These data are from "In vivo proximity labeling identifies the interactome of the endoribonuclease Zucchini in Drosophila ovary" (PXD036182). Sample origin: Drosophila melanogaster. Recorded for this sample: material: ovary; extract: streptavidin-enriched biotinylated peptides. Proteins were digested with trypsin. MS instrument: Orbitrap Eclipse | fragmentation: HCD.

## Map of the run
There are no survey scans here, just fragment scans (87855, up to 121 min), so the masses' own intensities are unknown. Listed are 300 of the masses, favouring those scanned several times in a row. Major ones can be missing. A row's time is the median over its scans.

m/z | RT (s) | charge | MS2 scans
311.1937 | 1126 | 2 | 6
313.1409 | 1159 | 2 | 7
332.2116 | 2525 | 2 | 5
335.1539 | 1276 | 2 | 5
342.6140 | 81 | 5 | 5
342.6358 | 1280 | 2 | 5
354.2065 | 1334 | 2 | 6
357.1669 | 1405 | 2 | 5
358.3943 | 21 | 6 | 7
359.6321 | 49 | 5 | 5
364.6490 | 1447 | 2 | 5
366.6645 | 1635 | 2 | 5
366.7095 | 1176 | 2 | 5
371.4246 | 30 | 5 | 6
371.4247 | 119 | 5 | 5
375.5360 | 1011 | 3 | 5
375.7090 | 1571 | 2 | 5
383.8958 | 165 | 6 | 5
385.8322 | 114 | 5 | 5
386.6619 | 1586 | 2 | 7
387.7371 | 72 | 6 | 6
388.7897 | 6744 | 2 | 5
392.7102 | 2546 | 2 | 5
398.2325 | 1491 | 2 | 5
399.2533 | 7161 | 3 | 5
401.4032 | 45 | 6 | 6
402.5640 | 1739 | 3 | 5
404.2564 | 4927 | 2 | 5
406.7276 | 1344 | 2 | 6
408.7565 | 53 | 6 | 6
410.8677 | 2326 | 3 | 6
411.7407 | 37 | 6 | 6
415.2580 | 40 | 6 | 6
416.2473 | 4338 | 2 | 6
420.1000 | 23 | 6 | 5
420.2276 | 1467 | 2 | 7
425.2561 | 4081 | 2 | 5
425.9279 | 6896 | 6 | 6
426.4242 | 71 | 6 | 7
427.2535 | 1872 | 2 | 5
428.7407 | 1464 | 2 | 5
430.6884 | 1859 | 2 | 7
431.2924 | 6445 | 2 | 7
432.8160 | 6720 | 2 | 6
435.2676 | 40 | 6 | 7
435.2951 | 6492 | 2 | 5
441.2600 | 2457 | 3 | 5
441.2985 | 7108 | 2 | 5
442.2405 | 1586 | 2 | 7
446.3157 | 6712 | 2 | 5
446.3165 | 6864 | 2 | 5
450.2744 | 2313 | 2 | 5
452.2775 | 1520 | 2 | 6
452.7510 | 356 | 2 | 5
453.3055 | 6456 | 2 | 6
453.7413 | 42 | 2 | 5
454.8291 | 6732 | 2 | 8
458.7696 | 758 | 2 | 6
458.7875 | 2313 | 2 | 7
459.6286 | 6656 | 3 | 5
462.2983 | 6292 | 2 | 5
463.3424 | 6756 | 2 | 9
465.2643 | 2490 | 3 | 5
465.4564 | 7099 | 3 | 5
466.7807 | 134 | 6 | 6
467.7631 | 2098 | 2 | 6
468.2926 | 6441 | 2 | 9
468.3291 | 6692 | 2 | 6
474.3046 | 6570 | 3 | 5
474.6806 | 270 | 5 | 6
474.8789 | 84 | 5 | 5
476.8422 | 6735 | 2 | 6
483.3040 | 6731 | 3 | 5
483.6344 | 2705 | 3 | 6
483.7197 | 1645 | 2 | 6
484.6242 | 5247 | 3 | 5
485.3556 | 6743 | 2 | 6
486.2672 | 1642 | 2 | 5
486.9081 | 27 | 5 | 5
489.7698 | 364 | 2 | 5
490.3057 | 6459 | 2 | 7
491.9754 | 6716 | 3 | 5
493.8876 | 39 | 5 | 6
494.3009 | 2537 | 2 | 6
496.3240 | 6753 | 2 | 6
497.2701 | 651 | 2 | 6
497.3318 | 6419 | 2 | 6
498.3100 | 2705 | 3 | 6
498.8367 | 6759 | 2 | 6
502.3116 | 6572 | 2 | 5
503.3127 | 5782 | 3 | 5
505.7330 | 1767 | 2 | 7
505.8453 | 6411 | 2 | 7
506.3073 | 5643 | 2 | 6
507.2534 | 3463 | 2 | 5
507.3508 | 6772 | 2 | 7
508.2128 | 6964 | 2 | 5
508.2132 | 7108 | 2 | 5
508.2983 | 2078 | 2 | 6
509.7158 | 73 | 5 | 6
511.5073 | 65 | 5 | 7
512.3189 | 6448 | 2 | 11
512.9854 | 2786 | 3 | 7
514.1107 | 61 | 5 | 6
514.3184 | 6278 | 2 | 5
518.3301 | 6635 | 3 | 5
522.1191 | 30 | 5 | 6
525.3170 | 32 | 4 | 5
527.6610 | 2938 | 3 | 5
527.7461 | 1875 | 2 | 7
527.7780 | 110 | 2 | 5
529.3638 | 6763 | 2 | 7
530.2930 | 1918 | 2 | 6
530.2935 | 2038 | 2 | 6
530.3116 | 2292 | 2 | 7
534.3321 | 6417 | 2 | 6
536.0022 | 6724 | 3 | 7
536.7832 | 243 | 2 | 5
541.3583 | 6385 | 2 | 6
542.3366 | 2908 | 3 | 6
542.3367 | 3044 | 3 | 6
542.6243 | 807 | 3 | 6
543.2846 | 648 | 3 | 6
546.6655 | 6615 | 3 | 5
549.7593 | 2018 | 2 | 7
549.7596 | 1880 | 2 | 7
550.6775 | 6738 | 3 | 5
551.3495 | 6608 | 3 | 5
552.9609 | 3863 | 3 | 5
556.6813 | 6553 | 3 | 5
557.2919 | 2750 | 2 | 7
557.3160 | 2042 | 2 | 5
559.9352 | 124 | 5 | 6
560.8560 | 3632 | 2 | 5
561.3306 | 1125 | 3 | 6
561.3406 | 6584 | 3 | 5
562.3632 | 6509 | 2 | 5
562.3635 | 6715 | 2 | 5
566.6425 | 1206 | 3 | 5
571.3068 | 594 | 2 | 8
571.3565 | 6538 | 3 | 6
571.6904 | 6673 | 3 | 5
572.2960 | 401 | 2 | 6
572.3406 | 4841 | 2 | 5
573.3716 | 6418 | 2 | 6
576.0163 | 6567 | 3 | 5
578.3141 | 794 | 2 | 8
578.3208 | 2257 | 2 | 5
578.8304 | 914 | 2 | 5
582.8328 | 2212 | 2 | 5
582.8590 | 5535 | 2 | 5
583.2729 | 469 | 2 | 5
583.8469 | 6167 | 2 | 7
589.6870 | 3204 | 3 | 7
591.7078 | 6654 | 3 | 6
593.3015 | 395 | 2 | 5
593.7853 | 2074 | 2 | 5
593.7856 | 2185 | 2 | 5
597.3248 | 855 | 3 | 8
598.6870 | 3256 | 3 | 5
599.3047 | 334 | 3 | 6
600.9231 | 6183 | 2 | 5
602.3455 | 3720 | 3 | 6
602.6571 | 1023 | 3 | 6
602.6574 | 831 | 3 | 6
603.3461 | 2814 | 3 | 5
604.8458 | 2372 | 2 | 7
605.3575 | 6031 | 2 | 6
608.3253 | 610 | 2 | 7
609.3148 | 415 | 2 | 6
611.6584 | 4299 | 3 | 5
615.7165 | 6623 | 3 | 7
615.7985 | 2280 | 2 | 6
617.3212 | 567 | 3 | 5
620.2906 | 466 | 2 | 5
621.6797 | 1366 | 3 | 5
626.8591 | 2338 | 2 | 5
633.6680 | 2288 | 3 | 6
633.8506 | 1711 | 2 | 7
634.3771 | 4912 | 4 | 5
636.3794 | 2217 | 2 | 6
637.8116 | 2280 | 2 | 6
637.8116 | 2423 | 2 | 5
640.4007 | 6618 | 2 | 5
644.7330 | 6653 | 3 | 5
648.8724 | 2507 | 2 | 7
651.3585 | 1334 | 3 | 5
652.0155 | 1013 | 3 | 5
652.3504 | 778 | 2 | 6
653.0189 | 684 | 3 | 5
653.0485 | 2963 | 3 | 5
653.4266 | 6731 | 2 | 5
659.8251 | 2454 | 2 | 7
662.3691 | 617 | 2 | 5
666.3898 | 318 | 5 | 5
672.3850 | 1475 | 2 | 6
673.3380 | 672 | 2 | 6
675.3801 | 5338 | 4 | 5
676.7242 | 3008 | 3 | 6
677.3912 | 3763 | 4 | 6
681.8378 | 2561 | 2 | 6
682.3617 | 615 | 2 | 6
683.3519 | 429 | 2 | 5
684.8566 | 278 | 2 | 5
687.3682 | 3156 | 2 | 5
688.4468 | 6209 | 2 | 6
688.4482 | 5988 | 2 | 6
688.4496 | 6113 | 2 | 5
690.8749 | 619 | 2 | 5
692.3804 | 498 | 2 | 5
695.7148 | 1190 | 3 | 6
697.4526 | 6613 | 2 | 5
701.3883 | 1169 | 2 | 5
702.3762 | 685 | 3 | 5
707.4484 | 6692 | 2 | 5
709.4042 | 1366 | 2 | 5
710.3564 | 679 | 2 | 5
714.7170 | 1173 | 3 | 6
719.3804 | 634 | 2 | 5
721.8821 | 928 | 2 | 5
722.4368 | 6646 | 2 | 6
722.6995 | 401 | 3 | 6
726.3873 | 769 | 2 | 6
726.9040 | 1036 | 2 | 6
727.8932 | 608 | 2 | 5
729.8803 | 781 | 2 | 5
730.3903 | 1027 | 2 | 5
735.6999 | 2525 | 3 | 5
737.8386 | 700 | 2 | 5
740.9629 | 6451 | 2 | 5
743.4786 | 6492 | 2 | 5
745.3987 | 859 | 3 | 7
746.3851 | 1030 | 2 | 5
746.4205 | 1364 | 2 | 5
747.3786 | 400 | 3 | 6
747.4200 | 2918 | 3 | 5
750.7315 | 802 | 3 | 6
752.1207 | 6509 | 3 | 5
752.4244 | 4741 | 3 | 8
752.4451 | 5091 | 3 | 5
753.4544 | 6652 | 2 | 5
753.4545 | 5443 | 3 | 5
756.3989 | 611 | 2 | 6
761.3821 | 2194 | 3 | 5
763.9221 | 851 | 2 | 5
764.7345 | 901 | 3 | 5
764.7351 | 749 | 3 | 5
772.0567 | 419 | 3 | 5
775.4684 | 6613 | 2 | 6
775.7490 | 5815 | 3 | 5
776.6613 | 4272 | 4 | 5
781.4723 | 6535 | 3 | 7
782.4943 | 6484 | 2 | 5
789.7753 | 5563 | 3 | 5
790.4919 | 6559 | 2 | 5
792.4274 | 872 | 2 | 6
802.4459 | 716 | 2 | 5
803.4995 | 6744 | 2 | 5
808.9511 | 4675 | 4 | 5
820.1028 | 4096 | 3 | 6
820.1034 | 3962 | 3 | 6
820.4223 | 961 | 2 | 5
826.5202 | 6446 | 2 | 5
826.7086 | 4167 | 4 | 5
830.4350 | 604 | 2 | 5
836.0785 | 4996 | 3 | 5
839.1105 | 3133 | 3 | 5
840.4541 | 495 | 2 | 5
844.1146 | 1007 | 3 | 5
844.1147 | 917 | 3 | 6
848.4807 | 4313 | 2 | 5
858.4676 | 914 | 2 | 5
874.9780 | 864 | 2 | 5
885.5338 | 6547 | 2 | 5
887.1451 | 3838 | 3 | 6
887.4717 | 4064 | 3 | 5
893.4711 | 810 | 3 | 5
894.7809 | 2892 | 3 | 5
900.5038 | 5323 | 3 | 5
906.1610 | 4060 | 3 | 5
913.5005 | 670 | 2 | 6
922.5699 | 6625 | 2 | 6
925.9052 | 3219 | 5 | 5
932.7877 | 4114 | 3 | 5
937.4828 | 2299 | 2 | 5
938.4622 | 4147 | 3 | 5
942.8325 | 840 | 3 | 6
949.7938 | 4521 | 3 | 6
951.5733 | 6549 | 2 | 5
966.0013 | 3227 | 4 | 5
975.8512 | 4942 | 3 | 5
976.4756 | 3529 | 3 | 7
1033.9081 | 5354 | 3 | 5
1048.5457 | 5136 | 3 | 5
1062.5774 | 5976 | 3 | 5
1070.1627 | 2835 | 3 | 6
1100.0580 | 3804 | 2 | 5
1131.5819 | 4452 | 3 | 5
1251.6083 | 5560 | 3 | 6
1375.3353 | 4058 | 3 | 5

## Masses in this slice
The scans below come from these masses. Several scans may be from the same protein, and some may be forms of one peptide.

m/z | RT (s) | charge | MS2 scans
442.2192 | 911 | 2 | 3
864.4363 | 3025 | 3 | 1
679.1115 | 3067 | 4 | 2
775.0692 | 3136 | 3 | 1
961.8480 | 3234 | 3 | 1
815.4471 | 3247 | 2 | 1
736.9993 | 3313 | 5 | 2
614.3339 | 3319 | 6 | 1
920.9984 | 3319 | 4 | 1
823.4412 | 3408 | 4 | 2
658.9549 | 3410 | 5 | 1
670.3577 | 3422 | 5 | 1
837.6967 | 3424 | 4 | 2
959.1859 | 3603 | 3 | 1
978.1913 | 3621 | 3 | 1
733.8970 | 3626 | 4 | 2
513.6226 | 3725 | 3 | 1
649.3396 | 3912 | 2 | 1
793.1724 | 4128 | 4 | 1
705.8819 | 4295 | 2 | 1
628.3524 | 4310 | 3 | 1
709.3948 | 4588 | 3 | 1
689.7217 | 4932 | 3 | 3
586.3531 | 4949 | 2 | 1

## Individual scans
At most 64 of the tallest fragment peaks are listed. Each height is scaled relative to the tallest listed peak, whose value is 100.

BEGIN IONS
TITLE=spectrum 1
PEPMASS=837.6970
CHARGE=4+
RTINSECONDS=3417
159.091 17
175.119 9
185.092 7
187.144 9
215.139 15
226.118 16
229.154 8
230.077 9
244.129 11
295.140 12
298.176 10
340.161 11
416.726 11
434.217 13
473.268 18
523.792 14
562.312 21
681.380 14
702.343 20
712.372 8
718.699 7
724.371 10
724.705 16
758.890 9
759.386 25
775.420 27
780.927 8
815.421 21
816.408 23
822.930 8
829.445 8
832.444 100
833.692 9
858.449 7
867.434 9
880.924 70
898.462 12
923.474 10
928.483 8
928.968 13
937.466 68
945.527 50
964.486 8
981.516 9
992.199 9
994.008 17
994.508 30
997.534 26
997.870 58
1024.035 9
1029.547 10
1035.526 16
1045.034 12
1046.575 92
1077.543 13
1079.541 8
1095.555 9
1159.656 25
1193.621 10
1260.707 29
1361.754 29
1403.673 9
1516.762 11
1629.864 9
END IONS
Proposed peptide: (+57.02)-GDKPTTIVREFTDNELITTLTIGNVKC(+57.02)VR (moderate, 65%) / something else (very weak, 35%)
Source protein: Fatty acid-binding protein, muscle (fabp, Q9VGM2), if the peptide is right
Peak identities:
832.444  y7
1046.575  y9
880.924  b15²⁺
937.466  b16²⁺
997.870  y26³⁺+i
945.527  y8
994.508  b17²⁺+i
1260.707  y11
1361.754  y12
775.420  y6
997.534  y26³⁺
759.386  b13²⁺
1159.656  y10
816.408  b14²⁺
562.312  y4
815.421  y7-NH3
473.268  y8²⁺
994.008  b17²⁺
1035.526  b18-H2O²⁺
215.139  TI internal
523.792  y9²⁺
681.380  y12²⁺
434.217  y3
416.726  y7²⁺
340.161  b3-H2O
244.129  DK internal
1029.547  y9-NH3
230.077  b2
187.144  TI-CO internal
175.119  y1
1024.035  y18²⁺
858.449  b23³⁺

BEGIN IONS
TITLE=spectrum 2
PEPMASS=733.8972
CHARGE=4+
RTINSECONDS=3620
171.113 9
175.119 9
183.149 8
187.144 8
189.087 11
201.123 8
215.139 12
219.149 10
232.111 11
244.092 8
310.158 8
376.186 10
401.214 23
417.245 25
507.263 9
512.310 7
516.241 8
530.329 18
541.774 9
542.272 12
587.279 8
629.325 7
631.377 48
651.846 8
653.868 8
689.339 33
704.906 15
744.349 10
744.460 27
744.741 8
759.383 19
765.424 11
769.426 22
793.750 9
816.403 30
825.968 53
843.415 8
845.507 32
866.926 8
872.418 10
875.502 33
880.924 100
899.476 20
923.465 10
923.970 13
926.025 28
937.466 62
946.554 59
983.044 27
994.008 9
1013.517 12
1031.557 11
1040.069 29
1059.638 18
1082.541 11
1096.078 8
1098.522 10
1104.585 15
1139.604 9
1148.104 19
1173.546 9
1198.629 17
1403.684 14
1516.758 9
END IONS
Proposed peptide: no peptide assigned

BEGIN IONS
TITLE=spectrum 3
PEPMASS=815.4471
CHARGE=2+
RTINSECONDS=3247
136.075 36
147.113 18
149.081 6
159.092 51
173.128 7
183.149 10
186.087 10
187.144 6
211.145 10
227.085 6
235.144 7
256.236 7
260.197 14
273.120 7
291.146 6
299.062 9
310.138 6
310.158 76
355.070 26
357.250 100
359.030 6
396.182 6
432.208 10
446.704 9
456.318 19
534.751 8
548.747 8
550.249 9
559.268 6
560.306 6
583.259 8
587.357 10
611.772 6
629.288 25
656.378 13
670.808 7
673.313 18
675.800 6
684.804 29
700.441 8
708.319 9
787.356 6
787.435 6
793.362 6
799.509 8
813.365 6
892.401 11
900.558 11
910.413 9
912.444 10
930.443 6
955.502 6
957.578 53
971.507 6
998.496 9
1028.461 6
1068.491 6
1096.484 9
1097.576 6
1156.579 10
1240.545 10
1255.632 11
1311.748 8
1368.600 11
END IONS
Proposed peptide: GGGFK(+226.08)GTVIMVPLK (strong, 90%)
Source protein: Myosin heavy chain 95F (jar, Q01989)
Peak identities:
357.250  y3
957.578  y9
456.318  y4
147.113  y1
673.313  b5
260.197  y2
656.378  y10²⁺
1255.632  b11-H2O
900.558  y8
587.357  y5
912.444  b8-H2O
799.509  y7
700.441  y6
1311.748  y10
930.443  b8
559.268  GFK(+226.08) internal
813.365  b7-H2O

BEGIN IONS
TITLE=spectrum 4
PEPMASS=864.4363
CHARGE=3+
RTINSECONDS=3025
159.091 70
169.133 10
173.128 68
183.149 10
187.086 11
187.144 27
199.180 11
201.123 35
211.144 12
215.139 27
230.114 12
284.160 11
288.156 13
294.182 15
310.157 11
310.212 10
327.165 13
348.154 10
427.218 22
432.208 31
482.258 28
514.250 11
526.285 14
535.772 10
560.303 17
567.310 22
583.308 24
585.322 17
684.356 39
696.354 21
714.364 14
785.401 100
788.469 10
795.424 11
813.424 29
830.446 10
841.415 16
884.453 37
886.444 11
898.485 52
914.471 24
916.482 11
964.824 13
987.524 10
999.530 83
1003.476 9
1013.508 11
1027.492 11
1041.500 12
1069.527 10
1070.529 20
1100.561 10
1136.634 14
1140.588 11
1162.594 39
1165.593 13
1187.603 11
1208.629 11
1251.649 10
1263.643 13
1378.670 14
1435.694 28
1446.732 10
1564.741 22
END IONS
Proposed peptide: SLSPTVEVTLEGDTYTLTTTSTFK (very strong, 99%)
Source protein: Fatty acid-binding protein, muscle (fabp, Q9VGM2)
Peak identities:
785.401  y7
999.530  y9
173.128  a2
898.485  y8
1162.594  y10
684.356  y6
201.123  b2
813.424  b8
1435.694  y13
482.258  y4
187.144  TL-CO internal
215.139  TL internal
583.308  y5
914.471  b9
567.310  b6-H2O
427.218  PTVE internal
1564.741  y14
696.354  b7-H2O
585.322  b6
294.182  y2
526.285  PTVEV internal
714.364  b7
1378.670  y12
288.156  b3
1263.643  y11
795.424  b8-H2O

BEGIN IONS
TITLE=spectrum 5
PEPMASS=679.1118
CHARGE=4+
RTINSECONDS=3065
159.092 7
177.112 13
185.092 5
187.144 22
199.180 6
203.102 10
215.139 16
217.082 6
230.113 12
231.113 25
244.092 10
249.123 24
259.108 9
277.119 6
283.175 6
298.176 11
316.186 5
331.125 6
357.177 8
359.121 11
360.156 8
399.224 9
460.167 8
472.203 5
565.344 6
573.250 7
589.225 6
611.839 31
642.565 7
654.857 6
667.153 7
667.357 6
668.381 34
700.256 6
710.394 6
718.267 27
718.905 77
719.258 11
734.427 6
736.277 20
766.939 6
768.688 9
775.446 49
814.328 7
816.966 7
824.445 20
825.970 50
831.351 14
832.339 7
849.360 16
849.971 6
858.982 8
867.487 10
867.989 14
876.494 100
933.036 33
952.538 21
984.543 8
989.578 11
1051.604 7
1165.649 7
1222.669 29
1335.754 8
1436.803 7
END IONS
Proposed peptide: EFTDNELITTLTIGNVKC(+57.02)VRVYK (very strong, 99%)
Source protein: Fatty acid-binding protein, muscle (fabp, Q9VGM2)
Peak identities:
876.494  y15²⁺
718.905  y12²⁺
825.970  y14²⁺
775.446  y13²⁺
668.381  y11²⁺
933.036  y16²⁺
611.839  y10²⁺
1222.669  y10
718.267  b6-H2O
249.123  a2
187.144  IT-CO internal
952.538  y7
736.277  b6
824.445  y6
849.360  b7
215.139  IT internal
867.989  y15-H2O²⁺+i
831.351  b7-H2O
298.176  ITT-H2O internal
359.121  DNE internal
989.578  y17²⁺
867.487  y15-H2O²⁺
244.092  NE internal
203.102  TT internal
259.108  b2-H2O
357.177  NEL internal
1335.754  y11
460.167  TDNE internal
360.156  b3-H2O
1436.803  y12
832.339  b7-NH3
1165.649  y9
816.966  y14-H2O²⁺
1051.604  y8
710.394  y12-NH3²⁺
217.082  TD internal
589.225  b5-H2O
331.125  TDN internal
277.119  b2
565.344  y4
283.175  y4²⁺
766.939  y13-NH3²⁺
316.186  ITT internal
472.203  DNEL internal
185.092  TT-H2O internal

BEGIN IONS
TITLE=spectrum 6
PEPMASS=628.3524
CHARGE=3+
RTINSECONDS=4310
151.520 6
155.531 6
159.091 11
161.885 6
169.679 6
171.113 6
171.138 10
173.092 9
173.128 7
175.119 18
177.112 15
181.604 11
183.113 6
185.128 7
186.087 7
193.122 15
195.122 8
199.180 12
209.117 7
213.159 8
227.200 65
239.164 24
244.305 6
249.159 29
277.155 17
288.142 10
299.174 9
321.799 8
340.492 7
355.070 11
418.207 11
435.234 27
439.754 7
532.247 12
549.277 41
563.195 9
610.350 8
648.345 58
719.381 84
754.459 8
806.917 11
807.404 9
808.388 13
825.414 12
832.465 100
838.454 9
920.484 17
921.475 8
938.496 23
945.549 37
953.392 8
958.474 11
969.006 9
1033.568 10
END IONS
Proposed peptide: IYTYVANILIAVNPYR (very strong, 99%)
Source protein: Myosin heavy chain 95F (jar, Q01989)
Peak identities:
832.465  y7
719.381  y6
648.345  y5
549.277  y4
945.549  y8
249.159  a2
435.234  y3
938.496  b8
175.119  y1
277.155  b2
920.484  b8-H2O
808.388  b7-NH3
825.414  b7
532.247  y4-NH3
418.207  y3-NH3
1033.568  b9-H2O
807.404  b7-H2O
921.475  b8-NH3
185.128  IA internal
186.087  AN internal
171.113  VA internal

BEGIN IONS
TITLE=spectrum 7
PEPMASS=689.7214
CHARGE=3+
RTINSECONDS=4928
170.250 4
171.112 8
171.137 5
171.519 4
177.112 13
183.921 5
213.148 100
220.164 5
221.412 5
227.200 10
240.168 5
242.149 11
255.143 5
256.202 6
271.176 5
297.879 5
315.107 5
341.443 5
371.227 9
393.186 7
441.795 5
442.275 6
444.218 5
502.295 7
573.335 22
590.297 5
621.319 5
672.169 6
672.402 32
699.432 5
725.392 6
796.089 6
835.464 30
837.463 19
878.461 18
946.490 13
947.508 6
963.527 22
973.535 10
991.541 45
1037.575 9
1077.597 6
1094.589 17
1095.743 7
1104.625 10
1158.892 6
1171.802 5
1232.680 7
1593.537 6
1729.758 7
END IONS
Proposed peptide: KYSIELSGLLQYVANQLK (strong, 90%)
Source protein: THO complex subunit 2 (tho2, E2QCS8)
Peak identities:
991.541  b9
672.402  y6
835.464  y7
573.335  y5
963.527  y8
878.461  b8
946.490  y8-NH3
1104.625  b10
973.535  b9-H2O
371.227  y3-NH3
502.295  y4
1232.680  b11
621.319  b5

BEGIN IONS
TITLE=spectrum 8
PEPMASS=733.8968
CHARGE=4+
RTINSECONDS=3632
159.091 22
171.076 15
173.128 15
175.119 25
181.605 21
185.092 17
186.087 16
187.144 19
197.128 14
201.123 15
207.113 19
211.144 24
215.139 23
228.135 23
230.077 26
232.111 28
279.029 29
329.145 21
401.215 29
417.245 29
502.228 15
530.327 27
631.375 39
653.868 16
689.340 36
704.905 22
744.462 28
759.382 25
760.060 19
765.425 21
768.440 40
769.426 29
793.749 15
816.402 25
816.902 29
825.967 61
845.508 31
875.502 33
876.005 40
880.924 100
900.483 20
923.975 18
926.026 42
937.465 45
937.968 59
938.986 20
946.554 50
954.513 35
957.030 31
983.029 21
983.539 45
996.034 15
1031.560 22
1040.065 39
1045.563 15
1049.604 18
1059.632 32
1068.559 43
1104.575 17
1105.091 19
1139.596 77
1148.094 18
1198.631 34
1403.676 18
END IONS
Proposed peptide: (+57.02)-GDKPTTIVREFTDNELITTLTIGNVK (very weak, 20%) / GD(+57.02)KPTTIVREFTDNELITTLTIGNVK (very weak, 5%) / something else (moderate, 75%)
Source protein: Fatty acid-binding protein, muscle (fabp, Q9VGM2), if the peptide is right
Peak identities for the leading candidate:
880.924  b15²⁺
937.968  b16²⁺+i
946.554  y9
937.465  b16²⁺
631.375  y6
1059.632  y10
845.508  y8
417.245  y4
816.902  b14²⁺+i
744.462  y7
530.327  y5
230.077  b2
759.382  b13²⁺
816.402  b14²⁺
171.076  b3-NH3²⁺

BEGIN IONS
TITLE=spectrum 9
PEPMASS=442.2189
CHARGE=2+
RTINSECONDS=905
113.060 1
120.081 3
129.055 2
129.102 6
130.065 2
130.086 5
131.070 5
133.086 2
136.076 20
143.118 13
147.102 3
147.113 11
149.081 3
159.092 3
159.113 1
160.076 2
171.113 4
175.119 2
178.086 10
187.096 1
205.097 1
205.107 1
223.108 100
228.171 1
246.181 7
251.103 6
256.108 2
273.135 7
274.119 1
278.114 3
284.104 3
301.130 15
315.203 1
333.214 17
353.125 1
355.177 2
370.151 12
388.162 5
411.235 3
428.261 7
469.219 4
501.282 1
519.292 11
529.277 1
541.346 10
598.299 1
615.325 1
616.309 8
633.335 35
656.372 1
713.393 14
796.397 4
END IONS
Proposed peptide: SYNWSVK (very strong, 99%)
Source protein: Large ribosomal subunit protein eL37A (RpL37-1, Q9VXX8)
Peak identities:
223.108  a2
633.335  y5
136.076  imm. Y
333.214  y3
301.130  NW internal
370.151  NWS-H2O internal
519.292  y4
147.113  y1
616.309  y5-NH3
273.135  NW-CO internal
246.181  y2
251.103  b2
129.102  y1-H2O
130.086  y1-NH3
388.162  NWS internal
796.397  y6
159.092  imm. W
278.114  YN internal
256.108  WS-H2O internal
274.119  WS internal
615.325  y5-H2O
315.203  y3-H2O
501.282  y4-H2O
228.171  y2-H2O

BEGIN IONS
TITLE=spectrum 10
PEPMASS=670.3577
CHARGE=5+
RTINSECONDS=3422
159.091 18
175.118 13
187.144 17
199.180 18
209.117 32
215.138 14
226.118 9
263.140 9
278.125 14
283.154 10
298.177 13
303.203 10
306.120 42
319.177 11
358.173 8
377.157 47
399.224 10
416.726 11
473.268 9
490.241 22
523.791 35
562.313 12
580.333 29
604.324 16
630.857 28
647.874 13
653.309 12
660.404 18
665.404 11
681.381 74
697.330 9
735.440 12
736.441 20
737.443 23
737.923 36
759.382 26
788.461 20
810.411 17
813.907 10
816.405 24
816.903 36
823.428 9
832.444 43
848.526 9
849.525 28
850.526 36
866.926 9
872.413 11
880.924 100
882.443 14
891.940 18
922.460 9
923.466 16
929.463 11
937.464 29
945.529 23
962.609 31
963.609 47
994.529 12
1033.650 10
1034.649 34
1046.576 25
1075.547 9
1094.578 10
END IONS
Proposed peptide: (+57.02)-GDKPTTIVREFTDNELITTLTIGNVKC(+57.02)VR (very weak, 25%) / GDK(+57.02)PTTIVREFTDNELITTLTIGNVKC(+57.02)VR (very weak, 10%) / something else (moderate, 65%)
Source protein: Fatty acid-binding protein, muscle (fabp, Q9VGM2), if the peptide is right
Peak identities for the leading candidate:
880.924  b15²⁺
681.381  y12²⁺
832.444  y7
737.923  y13²⁺
816.903  b14²⁺+i
523.791  y9²⁺
937.464  b16²⁺
580.333  y10²⁺
630.857  y11²⁺
759.382  b13²⁺
1046.576  y9
816.405  b14²⁺
945.529  y8
175.118  y1
562.313  y4
872.413  b15-NH3²⁺
416.726  y7²⁺
473.268  y8²⁺
358.173  b3

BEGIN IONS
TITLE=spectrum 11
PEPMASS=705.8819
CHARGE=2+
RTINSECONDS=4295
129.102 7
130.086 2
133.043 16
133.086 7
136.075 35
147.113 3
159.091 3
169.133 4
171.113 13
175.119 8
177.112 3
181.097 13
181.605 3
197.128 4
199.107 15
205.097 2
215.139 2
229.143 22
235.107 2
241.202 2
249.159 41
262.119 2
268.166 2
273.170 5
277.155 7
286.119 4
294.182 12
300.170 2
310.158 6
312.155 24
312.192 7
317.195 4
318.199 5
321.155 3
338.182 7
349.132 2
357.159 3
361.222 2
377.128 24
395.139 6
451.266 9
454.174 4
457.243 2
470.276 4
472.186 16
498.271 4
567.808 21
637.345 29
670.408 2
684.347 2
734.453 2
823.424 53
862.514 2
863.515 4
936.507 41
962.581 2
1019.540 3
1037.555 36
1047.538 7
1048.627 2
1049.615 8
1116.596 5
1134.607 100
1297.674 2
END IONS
Proposed peptide: IYPTLWWLYR (very strong, 99%)
Source protein: Glucose-6-phosphate 1-dehydrogenase (G6pd, P12646)
Peak identities:
1134.607  y8
823.424  y5
249.159  a2
936.507  y6
1037.555  y7
136.075  imm. Y
637.345  y4
567.808  y8²⁺
199.107  PT internal
171.113  PT-CO internal
181.097  PT-H2O internal
294.182  PTL-H2O internal
451.266  y3
175.119  y1
312.192  PTL internal
277.155  b2
338.182  y2
1116.596  y8-H2O
498.271  PTLW internal
197.128  TL-H2O internal
1019.540  y7-H2O
159.091  imm. W
321.155  y2-NH3
300.170  LW internal
684.347  PTLWW internal
1297.674  y9
215.139  TL internal
457.243  b4-H2O

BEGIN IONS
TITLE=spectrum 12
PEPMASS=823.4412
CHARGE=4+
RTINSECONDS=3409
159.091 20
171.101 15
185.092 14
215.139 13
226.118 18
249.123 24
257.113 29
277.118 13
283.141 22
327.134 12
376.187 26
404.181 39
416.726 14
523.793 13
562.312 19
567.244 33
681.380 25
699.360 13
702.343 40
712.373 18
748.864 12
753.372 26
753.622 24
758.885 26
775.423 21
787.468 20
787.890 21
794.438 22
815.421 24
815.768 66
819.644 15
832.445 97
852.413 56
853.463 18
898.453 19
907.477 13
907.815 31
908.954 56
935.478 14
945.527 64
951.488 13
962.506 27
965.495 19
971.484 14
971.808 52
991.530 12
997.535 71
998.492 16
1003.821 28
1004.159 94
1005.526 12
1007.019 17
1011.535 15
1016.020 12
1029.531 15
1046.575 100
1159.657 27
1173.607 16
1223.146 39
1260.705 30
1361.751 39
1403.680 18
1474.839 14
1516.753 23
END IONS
Proposed peptide: GDKPTTIVREFTDNELITTLTIGNVKC(+57.02)VR (strong, 90%)
Source protein: Fatty acid-binding protein, muscle (fabp, Q9VGM2)
Peak identities:
1046.575  y9
832.445  y7
997.535  y26³⁺
945.527  y8
908.954  b16²⁺
852.413  b15²⁺
1361.751  y12
1260.705  y11
1159.657  y10
681.380  y12²⁺
249.123  FT internal
815.421  y7-NH3
794.438  b8-H2O
283.141  b3-H2O
787.890  b14²⁺
775.423  y6
562.312  y4
965.495  b17²⁺
1007.019  b18-H2O²⁺
1173.607  b21²⁺
1474.839  y13
416.726  y7²⁺
277.118  EF internal
215.139  TI internal
523.793  y9²⁺
1016.020  b18²⁺

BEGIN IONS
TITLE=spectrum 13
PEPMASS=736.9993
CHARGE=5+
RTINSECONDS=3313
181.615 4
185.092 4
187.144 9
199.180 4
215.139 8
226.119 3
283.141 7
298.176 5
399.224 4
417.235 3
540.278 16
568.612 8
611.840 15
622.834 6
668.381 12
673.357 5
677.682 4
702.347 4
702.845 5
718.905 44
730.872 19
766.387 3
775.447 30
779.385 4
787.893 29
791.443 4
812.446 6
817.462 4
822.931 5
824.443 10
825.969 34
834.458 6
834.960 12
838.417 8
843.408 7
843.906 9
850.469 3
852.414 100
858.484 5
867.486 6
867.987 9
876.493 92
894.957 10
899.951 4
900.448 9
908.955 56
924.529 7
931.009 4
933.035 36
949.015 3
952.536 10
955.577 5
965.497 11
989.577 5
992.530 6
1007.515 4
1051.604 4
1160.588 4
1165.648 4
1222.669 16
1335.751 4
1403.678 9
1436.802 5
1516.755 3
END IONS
Relative to scan 12, the neutral mass is about 390.22 Da heavier. Shared peaks include that scan's b14²⁺, b15²⁺, b16²⁺ and b17²⁺. Shifted by that mass, divided by the ion's charge: that scan's y4 to 952.536 (y7 here), y6 to 1165.648 (y9 here), y7 to 1222.669 (y10 here), y7²⁺ to 611.840 (y10²⁺ here), y8 to 1335.751 (y11 here).
Proposed peptide: GDKPTTIVREFTDNELITTLTIGNVKC(+57.02)VRVYK (very strong, 99%)
Source protein: Fatty acid-binding protein, muscle (fabp, Q9VGM2)
Peak identities:
852.414  b15²⁺
876.493  y15²⁺
908.955  b16²⁺
718.905  y12²⁺
933.035  y16²⁺
825.969  y14²⁺
775.447  y13²⁺
787.893  b14²⁺
730.872  b13²⁺
1222.669  y10
611.840  y10²⁺
668.381  y11²⁺
965.497  b17²⁺
952.536  y7
824.443  y6
187.144  TI-CO internal
900.448  b16-NH3²⁺
867.987  y15-NH3²⁺
843.906  b15-NH3²⁺
568.612  b15³⁺
215.139  TI internal
843.408  b15-H2O²⁺
924.529  y16-NH3²⁺
283.141  b3-H2O
812.446  b8
622.834  b11²⁺
867.486  y15-H2O²⁺
989.577  y17²⁺
1436.802  y12
673.357  b12²⁺
1335.751  y11
779.385  b14-NH3²⁺
817.462  y14-NH3²⁺
1051.604  y8
899.951  b16-H2O²⁺
1165.648  y9
1007.515  b18-NH3²⁺
677.682  b18³⁺
417.235  TTLT internal

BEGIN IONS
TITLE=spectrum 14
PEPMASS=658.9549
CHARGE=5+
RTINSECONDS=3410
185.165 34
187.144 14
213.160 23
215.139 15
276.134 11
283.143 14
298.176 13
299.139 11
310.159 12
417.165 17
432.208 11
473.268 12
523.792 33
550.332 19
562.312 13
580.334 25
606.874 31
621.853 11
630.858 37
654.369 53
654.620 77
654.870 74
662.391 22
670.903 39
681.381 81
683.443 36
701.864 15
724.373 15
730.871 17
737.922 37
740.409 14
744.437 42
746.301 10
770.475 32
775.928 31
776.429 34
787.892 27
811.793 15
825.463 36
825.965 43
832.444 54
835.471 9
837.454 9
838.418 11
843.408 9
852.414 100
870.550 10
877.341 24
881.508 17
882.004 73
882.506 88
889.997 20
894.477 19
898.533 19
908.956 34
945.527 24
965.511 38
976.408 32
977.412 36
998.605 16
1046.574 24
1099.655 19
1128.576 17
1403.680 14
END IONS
Same neutral mass as scan 12, in a different charge state and at about the same time. Shared peaks include that scan's b15²⁺, b16²⁺, y4, y7, y8, y9, y9²⁺ and y12²⁺.
Proposed peptide: GDKPTTIVREFTDNELITTLTIGNVKC(+57.02)VR (strong, 90%)
Source protein: Fatty acid-binding protein, muscle (fabp, Q9VGM2)
Peak identities:
852.414  b15²⁺
681.381  y12²⁺
832.444  y7
630.858  y11²⁺
737.922  y13²⁺
908.956  b16²⁺
523.792  y9²⁺
787.892  b14²⁺
580.334  y10²⁺
945.527  y8
1046.574  y9
730.871  b13²⁺
283.143  b3-H2O
562.312  y4
473.268  y8²⁺
621.853  y11-H2O²⁺
843.408  b15-H2O²⁺
Likely interfering peptide: QAGLRQSLGAYFQLTQAVRLGNLK, charge 4, m/z 658.87; its peaks: b6 654.369, y8 870.550, y9 998.605, y10 1099.655

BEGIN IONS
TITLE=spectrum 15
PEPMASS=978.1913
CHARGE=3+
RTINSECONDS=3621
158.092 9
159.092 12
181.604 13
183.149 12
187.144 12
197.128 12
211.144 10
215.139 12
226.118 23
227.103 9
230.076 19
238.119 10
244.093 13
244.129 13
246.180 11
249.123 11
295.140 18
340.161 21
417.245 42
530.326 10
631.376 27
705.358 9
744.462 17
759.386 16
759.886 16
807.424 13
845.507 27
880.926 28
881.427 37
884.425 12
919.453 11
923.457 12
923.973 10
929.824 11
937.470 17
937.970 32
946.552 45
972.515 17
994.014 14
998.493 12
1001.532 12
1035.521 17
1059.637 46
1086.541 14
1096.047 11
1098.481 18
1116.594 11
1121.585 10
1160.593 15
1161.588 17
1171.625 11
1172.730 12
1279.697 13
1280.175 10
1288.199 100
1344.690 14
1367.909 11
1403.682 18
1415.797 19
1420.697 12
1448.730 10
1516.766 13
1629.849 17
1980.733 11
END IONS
Proposed peptide: (+57.02)-GDKPTTIVREFTDNELITTLTIGNVK (very weak, 20%) / GD(+57.02)KPTTIVREFTDNELITTLTIGNVK (very weak, 5%) / GDK(+57.02)PTTIVREFTDNELITTLTIGNVK (very weak, 5%) / something else (moderate, 70%)
Source protein: Fatty acid-binding protein, muscle (fabp, Q9VGM2), if the peptide is right
Peak identities for the leading candidate:
1288.199  y23²⁺
1059.637  y10
946.552  y9
417.245  y4
881.427  b15²⁺+i
937.970  b16²⁺+i
880.926  b15²⁺
845.507  y8
631.376  y6
340.161  b3-H2O
1415.797  y13
230.076  b2
972.515  parent-NH3³⁺
937.470  b16²⁺
1035.521  b18-H2O²⁺
744.462  y7
759.886  b13²⁺+i
759.386  b13²⁺
994.014  b17²⁺
1086.541  b19-NH3²⁺
244.129  DK internal
244.093  NE internal
1279.697  y23-NH3²⁺
215.139  TI internal
1172.730  y11
187.144  TI-CO internal
197.128  TI-H2O internal
249.123  FT internal
246.180  y2
530.326  y5

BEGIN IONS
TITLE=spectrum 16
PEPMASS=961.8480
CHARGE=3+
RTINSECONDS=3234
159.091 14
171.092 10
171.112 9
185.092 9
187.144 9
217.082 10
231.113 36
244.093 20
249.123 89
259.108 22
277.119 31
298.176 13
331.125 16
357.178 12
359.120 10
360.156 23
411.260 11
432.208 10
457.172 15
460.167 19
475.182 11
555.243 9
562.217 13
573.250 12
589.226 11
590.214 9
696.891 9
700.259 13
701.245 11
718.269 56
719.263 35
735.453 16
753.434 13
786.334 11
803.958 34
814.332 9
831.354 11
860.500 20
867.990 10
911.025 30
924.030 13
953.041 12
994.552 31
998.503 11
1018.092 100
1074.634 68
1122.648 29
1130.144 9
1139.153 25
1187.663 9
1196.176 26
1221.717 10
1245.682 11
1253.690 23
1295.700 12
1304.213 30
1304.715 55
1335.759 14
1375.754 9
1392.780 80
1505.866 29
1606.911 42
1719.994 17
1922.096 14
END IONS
Against scan 5, the neutral mass is about 170.10 Da heavier. Shared peaks include scan 5's b2. Moved by the same mass: that scan's y4 to 735.453 (y6 here), y6 to 994.552 (y8 here), y7 to 1122.648 (y9 here), y8 to 1221.717 (y10 here), y9 to 1335.759 (y11 here).
Proposed peptide: EFTDNELITTLTIGNVKC(+57.02)VRVYKAV (very strong, 99%)
Source protein: Fatty acid-binding protein, muscle (fabp, Q9VGM2)
Peak identities:
1018.092  y18²⁺
249.123  a2
1392.780  y12
1074.634  y19²⁺
718.269  b6-H2O
1304.715  y23²⁺+i
1606.911  y14
803.958  y14²⁺
994.552  y8
277.119  b2
911.025  y16²⁺
1304.213  y23²⁺
1505.866  y13
1122.648  y9
1196.176  y21²⁺
1139.153  y20²⁺
1253.690  y22²⁺
360.156  b3-H2O
259.108  b2-H2O
860.500  y15²⁺
244.093  NE internal
460.167  TDNE internal
1719.994  y15
331.125  TDN internal
735.453  y6
1922.096  y17
1335.759  y11
753.434  y13²⁺
1295.700  y23-NH3²⁺
953.041  y17-NH3²⁺
357.178  NEL internal
831.354  b7-H2O
589.226  b5-H2O
475.182  b4-H2O
217.082  TD internal
1221.717  y10
359.120  DNE internal
696.891  y12²⁺
590.214  b5-NH3
1375.754  y12-NH3
1187.663  y21-NH3²⁺
1130.144  y20-H2O²⁺
171.112  y2-H2O

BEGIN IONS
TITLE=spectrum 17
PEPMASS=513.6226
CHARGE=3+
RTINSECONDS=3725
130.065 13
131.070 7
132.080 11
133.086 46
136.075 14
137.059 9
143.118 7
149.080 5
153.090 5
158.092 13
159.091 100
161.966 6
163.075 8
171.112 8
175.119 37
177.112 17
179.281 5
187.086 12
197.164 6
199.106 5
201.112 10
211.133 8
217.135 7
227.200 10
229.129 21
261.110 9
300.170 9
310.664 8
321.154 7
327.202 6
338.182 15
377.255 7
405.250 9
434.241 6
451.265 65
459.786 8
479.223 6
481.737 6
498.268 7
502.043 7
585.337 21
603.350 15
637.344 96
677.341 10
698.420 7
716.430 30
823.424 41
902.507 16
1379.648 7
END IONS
Against scan 11, this peptide measures about 128.10 Da heavier. Recurring here: that scan's y1, y2, y3, y4 and y5. Shifted by that mass: that scan's b2 to 405.250 (b3 here).
Proposed peptide: KIYPTLWWLYR (very strong, 99%)
Source protein: Glucose-6-phosphate 1-dehydrogenase (G6pd, P12646)
Peak identities:
159.091  imm. W
637.344  y4
451.265  y3
823.424  y5
175.119  y1
716.430  b6
585.337  b5-H2O
902.507  b7
338.182  y2
603.350  b5
136.075  imm. Y
158.092  y1-NH3
405.250  b3
300.170  LW internal
171.112  PT-CO internal
310.664  y4-NH3²⁺
377.255  a3
698.420  b6-H2O
321.154  y2-NH3
498.268  PTLW internal
434.241  y3-NH3
199.106  PT internal

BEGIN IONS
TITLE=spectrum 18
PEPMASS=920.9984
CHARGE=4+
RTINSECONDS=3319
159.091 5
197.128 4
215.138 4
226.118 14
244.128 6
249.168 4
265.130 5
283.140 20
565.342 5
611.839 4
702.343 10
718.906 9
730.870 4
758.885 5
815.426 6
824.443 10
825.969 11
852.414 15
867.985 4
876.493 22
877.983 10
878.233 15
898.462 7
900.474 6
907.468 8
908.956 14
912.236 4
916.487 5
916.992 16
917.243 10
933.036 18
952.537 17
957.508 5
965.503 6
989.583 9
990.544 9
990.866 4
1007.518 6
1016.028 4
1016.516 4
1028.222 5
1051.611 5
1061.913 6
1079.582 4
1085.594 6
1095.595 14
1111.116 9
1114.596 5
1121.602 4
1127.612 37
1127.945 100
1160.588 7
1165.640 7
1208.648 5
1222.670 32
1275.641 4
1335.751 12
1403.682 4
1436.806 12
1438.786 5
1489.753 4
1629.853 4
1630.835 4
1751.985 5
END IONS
Same neutral mass as scan 13, in a different charge state and at about the same time. The peaks in common include scan 13's y10²⁺, y11, y12, y12²⁺, y14²⁺, y15²⁺, y16²⁺ and y17²⁺.
Proposed peptide: GDKPTTIVREFTDNELITTLTIGNVKC(+57.02)VRVYK (strong, 90%)
Source protein: Fatty acid-binding protein, muscle (fabp, Q9VGM2)
Peak identities:
1127.945  y29³⁺+i
1127.612  y29³⁺
1222.670  y10
876.493  y15²⁺
283.140  b3-H2O
933.036  y16²⁺
952.537  y7
852.414  b15²⁺
878.233  y30⁴⁺+i
908.956  b16²⁺
1436.806  y12
1335.751  y11
825.969  y14²⁺
877.983  y30⁴⁺
824.443  y6
718.906  y12²⁺
1111.116  y19²⁺
989.583  y17²⁺
1165.640  y9
965.503  b17²⁺
244.128  DK internal
1007.518  b18-NH3²⁺
916.487  parent-H2O⁴⁺
1208.648  y31³⁺
1051.611  y8
565.342  y4
1751.985  y15
611.839  y10²⁺
1079.582  b10-H2O
215.138  TI internal
197.128  TI-H2O internal
730.870  b13²⁺
1016.028  b18²⁺
867.985  y15-NH3²⁺

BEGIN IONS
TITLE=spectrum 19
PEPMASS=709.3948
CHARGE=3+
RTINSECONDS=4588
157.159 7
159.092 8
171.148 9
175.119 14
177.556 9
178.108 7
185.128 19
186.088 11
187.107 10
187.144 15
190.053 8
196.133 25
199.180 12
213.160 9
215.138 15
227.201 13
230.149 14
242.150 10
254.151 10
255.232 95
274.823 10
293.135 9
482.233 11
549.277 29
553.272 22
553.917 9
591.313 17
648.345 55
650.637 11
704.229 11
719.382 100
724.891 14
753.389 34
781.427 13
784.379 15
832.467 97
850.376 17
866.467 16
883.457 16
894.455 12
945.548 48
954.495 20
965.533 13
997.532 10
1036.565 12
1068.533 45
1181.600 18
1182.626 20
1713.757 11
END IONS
Against scan 6, this peptide measures about 243.13 Da heavier. The peaks in common include that scan's y1, y4, y5, y6, y7 and y8. Moved by the same mass: scan 6's b7 to 1068.533 (b9 here).
Proposed peptide: DKIYTYVANILIAVNPYR (very strong, 99%)
Source protein: Myosin heavy chain 95F (jar, Q01989)
Peak identities:
719.382  y6
832.467  y7
648.345  y5
945.548  y8
1068.533  b9
549.277  y4
954.495  b8
185.128  IA internal
591.313  b10²⁺
883.457  b7
784.379  b6
175.119  y1
186.088  AN internal

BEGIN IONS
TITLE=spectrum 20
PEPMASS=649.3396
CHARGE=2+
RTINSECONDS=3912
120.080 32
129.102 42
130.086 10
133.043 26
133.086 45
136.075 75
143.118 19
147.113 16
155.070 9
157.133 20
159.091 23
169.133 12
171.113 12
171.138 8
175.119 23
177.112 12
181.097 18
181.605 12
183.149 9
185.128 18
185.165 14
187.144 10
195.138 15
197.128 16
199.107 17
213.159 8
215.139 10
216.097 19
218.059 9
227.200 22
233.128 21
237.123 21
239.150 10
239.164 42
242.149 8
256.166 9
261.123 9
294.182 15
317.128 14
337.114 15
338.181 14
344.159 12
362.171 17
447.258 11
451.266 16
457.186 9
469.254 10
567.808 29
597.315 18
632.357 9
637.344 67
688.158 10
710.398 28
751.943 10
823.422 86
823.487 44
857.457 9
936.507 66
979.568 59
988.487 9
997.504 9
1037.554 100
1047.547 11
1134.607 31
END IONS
Relative to scan 11, this peptide measures about 113.08 Da lighter. Recurring here: that scan's y2, y3, y4, y5, y6, y7, y8 and y8²⁺.
Proposed peptide: YPTLWWLYR (very strong, 99%)
Source protein: Glucose-6-phosphate 1-dehydrogenase (G6pd, P12646)
Peak identities:
1037.554  y7
823.422  y5
136.075  imm. Y
637.344  y4
936.507  y6
1134.607  y8
567.808  y8²⁺
159.091  imm. W
175.119  y1
233.128  a2
181.097  PT-H2O internal
362.171  b3
199.107  PT internal
197.128  TL-H2O internal
451.266  y3
338.181  y2
344.159  b3-H2O
171.113  PT-CO internal
215.139  TL internal
187.144  TL-CO internal
261.123  b2

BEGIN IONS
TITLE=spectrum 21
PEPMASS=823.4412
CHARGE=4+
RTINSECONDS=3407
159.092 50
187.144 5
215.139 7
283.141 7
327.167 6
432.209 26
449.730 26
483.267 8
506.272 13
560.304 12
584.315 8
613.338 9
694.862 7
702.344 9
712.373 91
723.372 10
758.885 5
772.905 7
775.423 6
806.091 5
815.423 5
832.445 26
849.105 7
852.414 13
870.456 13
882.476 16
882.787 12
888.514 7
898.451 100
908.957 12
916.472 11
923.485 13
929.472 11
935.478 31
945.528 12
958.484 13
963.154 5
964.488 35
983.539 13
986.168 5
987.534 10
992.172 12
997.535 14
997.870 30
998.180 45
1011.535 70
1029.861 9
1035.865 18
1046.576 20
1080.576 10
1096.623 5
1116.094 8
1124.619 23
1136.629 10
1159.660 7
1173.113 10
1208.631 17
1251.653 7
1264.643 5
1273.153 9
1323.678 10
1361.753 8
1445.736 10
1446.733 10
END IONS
Same precursor as scan 12 and at about the same time. Recurring here: scan 12's b16²⁺, y6, y7, y8, y9, y10, y12 and y26³⁺.
Proposed peptide: GDKPTTIVREFTDNELITTLTIGNVKC(+57.02)VR (strong, 90%)
Source protein: Fatty acid-binding protein, muscle (fabp, Q9VGM2)
Peak identities:
997.870  y26³⁺+i
832.445  y7
1046.576  y9
997.535  y26³⁺
852.414  b15²⁺
945.528  y8
908.957  b16²⁺
1080.576  b10-NH3
1361.753  y12
1159.660  y10
283.141  b3-H2O
775.423  y6
815.423  y7-NH3

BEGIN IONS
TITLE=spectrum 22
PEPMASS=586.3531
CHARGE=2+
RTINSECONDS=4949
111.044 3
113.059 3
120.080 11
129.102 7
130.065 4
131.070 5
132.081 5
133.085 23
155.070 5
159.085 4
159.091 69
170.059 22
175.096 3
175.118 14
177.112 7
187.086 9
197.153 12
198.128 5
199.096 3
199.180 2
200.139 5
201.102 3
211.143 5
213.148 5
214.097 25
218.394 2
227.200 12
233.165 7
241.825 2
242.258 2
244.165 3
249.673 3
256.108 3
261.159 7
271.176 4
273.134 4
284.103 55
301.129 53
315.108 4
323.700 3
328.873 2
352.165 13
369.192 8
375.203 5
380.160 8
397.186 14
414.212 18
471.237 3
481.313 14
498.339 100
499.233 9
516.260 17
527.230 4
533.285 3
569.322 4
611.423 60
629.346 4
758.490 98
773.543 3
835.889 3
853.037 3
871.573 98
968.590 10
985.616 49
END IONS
Proposed peptide: WNLFIPLLR (very strong, 99%)
Source protein: THO complex subunit 2 (tho2, E2QCS8)
Peak identities:
498.339  y4
871.573  y7
758.490  y6
159.091  imm. W
611.423  y5
284.103  b2-NH3
301.129  b2
985.616  y8
414.212  b3
175.118  y1
481.313  y4-NH3
397.186  b3-NH3
120.080  imm. F
968.590  y8-NH3
261.159  LF internal
233.165  LF-CO internal
375.203  NLF internal
211.143  IP internal
271.176  y2-NH3
273.134  a2
249.673  y4²⁺

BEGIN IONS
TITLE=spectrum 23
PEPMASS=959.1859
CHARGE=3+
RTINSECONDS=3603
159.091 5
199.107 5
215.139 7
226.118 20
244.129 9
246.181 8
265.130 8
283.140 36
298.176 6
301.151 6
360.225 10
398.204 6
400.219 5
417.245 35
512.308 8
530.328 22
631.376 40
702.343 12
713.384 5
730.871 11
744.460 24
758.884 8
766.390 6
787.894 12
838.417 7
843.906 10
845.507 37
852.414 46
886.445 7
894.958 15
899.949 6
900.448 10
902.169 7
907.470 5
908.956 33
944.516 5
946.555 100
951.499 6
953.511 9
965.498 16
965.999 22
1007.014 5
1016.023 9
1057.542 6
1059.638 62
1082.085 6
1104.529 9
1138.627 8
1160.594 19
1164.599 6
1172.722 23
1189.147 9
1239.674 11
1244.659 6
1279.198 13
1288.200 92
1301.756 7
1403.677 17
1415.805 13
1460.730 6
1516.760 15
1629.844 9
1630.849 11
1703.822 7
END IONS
Compared with scan 12, the neutral mass is about 415.20 Da lighter. The peaks in common include that scan's b14²⁺, b15²⁺, b16²⁺, b17²⁺ and b18²⁺. Shifted by that mass: scan 12's y6 to 360.225 (y3 here), y7 to 417.245 (y4 here), y8 to 530.328 (y5 here), y9 to 631.376 (y6 here), y10 to 744.460 (y7 here).
Proposed peptide: GDKPTTIVREFTDNELITTLTIGNVK (very strong, 99%)
Source protein: Fatty acid-binding protein, muscle (fabp, Q9VGM2)
Peak identities:
946.555  y9
1288.200  y23²⁺
1059.638  y10
852.414  b15²⁺
631.376  y6
845.507  y8
283.140  b3-H2O
417.245  y4
908.956  b16²⁺
744.460  y7
1172.722  y11
530.328  y5
965.999  b17²⁺+i
965.498  b17²⁺
1415.805  y13
1279.198  y23-H2O²⁺
787.894  b14²⁺
730.871  b13²⁺
1239.674  y22²⁺
843.906  b15-NH3²⁺
900.448  b16-NH3²⁺
360.225  y3
244.129  DK internal
1189.147  y21²⁺
1016.023  b18²⁺
953.511  parent-NH3³⁺
1138.627  y20²⁺
246.181  y2
512.308  PTTIV internal
1703.822  b15
1301.756  y12
215.139  TI internal
899.949  b16-H2O²⁺
398.204  b4
1460.730  b13
1164.599  b21-H2O²⁺
1082.085  y19²⁺
1057.542  b19-H2O²⁺
1244.659  b11
301.151  b3
1007.014  b18-H2O²⁺
199.107  PT internal
713.384  b7
400.219  y4-NH3

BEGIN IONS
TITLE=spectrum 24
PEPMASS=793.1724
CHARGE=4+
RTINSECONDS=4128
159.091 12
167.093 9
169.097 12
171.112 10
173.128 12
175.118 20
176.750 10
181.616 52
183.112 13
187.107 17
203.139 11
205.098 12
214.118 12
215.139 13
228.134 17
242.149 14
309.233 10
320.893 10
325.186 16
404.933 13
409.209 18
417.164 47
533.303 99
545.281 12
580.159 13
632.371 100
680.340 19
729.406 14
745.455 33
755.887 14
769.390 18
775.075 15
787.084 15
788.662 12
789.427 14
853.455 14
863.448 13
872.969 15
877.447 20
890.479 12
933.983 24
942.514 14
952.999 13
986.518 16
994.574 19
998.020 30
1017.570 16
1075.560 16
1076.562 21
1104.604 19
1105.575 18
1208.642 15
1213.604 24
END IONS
Proposed peptide: VDGFGLFKERNFLTELQASGSQLVGTSLR (strong, 90%)
Source protein: Nuclear protein localization protein 4 homolog (Npl4, Q9VBP9)
Peak identities:
632.371  y6
533.303  y5
745.455  y7
998.020  b17²⁺
933.983  b16²⁺
175.118  y1
877.447  b15²⁺
1104.604  y11
187.107  a2
1017.570  y10
1208.642  y22-H2O²⁺
242.149  LQ internal
215.139  LT internal
788.662  parent-H2O⁴⁺
205.098  GF internal
171.112  GL internal

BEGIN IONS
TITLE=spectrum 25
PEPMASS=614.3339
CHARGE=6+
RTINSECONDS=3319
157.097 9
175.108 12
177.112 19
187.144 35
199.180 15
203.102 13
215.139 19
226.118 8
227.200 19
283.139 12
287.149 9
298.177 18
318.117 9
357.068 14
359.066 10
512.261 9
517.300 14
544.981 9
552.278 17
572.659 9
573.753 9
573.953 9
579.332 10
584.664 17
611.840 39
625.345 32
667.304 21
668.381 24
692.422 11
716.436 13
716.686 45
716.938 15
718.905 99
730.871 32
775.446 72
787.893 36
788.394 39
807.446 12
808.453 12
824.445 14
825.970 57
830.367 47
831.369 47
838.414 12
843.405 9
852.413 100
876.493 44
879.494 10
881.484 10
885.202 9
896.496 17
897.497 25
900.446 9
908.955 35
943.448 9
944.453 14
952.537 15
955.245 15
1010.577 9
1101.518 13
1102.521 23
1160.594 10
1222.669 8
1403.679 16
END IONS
The same neutral mass as scan 13, in a different charge state and at about the same time. The peaks in common include that scan's y7, y10, y10²⁺, y11²⁺, y12²⁺, y13²⁺, y14²⁺ and y15²⁺.
Proposed peptide: GDKPTTIVREFTDNELITTLTIGNVKC(+57.02)VRVYK (strong, 90%)
Source protein: Fatty acid-binding protein, muscle (fabp, Q9VGM2)
Peak identities:
852.413  b15²⁺
718.905  y12²⁺
775.446  y13²⁺
825.970  y14²⁺
876.493  y15²⁺
788.394  b14²⁺+i
611.840  y10²⁺
787.893  b14²⁺
187.144  TI-CO internal
908.955  b16²⁺
730.871  b13²⁺
668.381  y11²⁺
215.139  TI internal
584.664  y15³⁺
952.537  y7
824.445  y6
517.300  y13³⁺
203.102  TT internal
175.108  TT-CO internal
283.139  b3-H2O
843.405  b15-H2O²⁺
900.446  b16-NH3²⁺
1222.669  y10
Likely interfering peptide: IHFNIISAIYDYNQK, charge 3, m/z 613.65; its peaks: b4 512.261, y4 552.278, b5 625.345, y5 667.304, y6 830.367, b8 896.496, y7 943.448, y9 1101.518

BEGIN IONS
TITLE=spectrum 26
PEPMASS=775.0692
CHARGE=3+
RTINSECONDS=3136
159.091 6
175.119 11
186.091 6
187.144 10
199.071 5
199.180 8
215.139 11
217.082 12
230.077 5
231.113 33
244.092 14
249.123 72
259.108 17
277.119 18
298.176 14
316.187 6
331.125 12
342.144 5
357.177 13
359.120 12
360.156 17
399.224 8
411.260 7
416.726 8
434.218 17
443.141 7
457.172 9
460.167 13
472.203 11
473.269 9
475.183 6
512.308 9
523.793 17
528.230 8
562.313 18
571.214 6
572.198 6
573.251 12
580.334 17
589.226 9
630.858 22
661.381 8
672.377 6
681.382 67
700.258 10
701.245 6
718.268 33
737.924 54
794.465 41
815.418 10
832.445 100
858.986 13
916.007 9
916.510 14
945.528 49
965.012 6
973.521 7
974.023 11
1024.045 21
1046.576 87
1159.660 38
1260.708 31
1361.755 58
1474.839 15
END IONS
Compared with scan 5, this peptide measures about 390.23 Da lighter. Recurring here: scan 5's b2. Moved by the same mass, divided by the ion's charge: scan 5's y6 to 434.218 (y3 here), y7 to 562.313 (y4 here), y8 to 661.381 (y5 here), y10 to 832.445 (y7 here), y10²⁺ to 416.726 (y7²⁺ here).
Proposed peptide: EFTDNELITTLTIGNVKC(+57.02)VR (very strong, 99%)
Source protein: Fatty acid-binding protein, muscle (fabp, Q9VGM2)
Peak identities:
832.445  y7
1046.576  y9
249.123  a2
681.382  y12²⁺
1361.755  y12
737.924  y13²⁺
945.528  y8
794.465  y14²⁺
1159.660  y10
718.268  b6-H2O
1260.708  y11
630.858  y11²⁺
1024.045  y18²⁺
562.313  y4
277.119  b2
580.334  y10²⁺
259.108  b2-H2O
360.156  b3-H2O
434.218  y3
523.793  y9²⁺
1474.839  y13
244.092  NE internal
916.510  y16²⁺+i
298.176  ITT-H2O internal
858.986  y15²⁺
357.177  NEL internal
460.167  TDNE internal
359.120  DNE internal
331.125  TDN internal
217.082  TD internal
974.023  y17²⁺+i
215.139  IT internal
472.203  DNEL internal
175.119  y1
187.144  IT-CO internal
815.418  y7-NH3
473.269  y8²⁺
589.226  b5-H2O
916.007  y16²⁺
661.381  y5
416.726  y7²⁺
973.521  y17²⁺
672.377  y12-H2O²⁺
316.187  ITT internal
965.012  y17-NH3²⁺
475.183  b4-H2O
230.077  DN internal
199.071  TD-H2O internal

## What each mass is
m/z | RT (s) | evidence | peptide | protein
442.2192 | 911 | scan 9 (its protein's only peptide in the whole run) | SYNWSVK | RpL37-1 (rests on one peptide)
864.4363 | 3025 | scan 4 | SLSPTVEVTLEGDTYTLTTTSTFK | fabp
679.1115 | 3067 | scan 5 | EFTDNELITTLTIGNVKC(+57.02)VRVYK | fabp
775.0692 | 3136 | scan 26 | EFTDNELITTLTIGNVKC(+57.02)VR | fabp
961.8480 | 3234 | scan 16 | EFTDNELITTLTIGNVKC(+57.02)VRVYKAV | fabp
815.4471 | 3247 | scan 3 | GGGFK(+226.08)GTVIMVPLK | jar
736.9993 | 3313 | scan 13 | GDKPTTIVREFTDNELITTLTIGNVKC(+57.02)VRVYK | fabp
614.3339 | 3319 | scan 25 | GDKPTTIVREFTDNELITTLTIGNVKC(+57.02)VRVYK | fabp
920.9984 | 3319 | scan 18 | GDKPTTIVREFTDNELITTLTIGNVKC(+57.02)VRVYK | fabp
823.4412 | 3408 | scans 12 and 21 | GDKPTTIVREFTDNELITTLTIGNVKC(+57.02)VR | fabp
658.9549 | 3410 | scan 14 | GDKPTTIVREFTDNELITTLTIGNVKC(+57.02)VR | fabp
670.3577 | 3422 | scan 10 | (+57.02)-GDKPTTIVREFTDNELITTLTIGNVKC(+57.02)VR (only a guess) | fabp, if the peptide is right
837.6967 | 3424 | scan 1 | (+57.02)-GDKPTTIVREFTDNELITTLTIGNVKC(+57.02)VR (uncertain) | fabp, if the peptide is right
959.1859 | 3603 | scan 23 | GDKPTTIVREFTDNELITTLTIGNVK | fabp
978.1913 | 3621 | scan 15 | (+57.02)-GDKPTTIVREFTDNELITTLTIGNVK (only a guess) | fabp, if the peptide is right
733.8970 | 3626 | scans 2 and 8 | (+57.02)-GDKPTTIVREFTDNELITTLTIGNVK (only a guess) | fabp, if the peptide is right
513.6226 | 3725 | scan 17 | KIYPTLWWLYR | G6pd
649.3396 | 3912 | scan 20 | YPTLWWLYR | G6pd
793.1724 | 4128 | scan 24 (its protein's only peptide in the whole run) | VDGFGLFKERNFLTELQASGSQLVGTSLR | Npl4 (rests on one peptide)
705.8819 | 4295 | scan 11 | IYPTLWWLYR | G6pd
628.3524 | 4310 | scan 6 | IYTYVANILIAVNPYR | jar
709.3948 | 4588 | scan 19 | DKIYTYVANILIAVNPYR | jar
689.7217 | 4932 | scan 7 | KYSIELSGLLQYVANQLK | tho2
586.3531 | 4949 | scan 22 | WNLFIPLLR | tho2

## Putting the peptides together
- Scans 3, 6 and 19: 3 peptides of Myosin heavy chain 95F (jar, Q01989). These scans cover residues 84-101 and 399-412 of its 1253 residues.
- Scans 4, 5, 12, 13, 14, 16, 18, 21, 23, 25 and 26: 7 peptides of Fatty acid-binding protein, muscle (fabp, Q9VGM2). These scans cover residues 35-58 and 97-130 of its 130 residues. Scans 1, 8, 10 and 15 may belong here too.
- Scans 7 and 22: 2 peptides of THO complex subunit 2 (tho2, E2QCS8). These scans cover residues 284-292 and 713-730 of its 1642 residues.
- Scans 11, 17 and 20: 3 peptides of Glucose-6-phosphate 1-dehydrogenase (G6pd, P12646). These scans cover residues 51-61 of its 524 residues.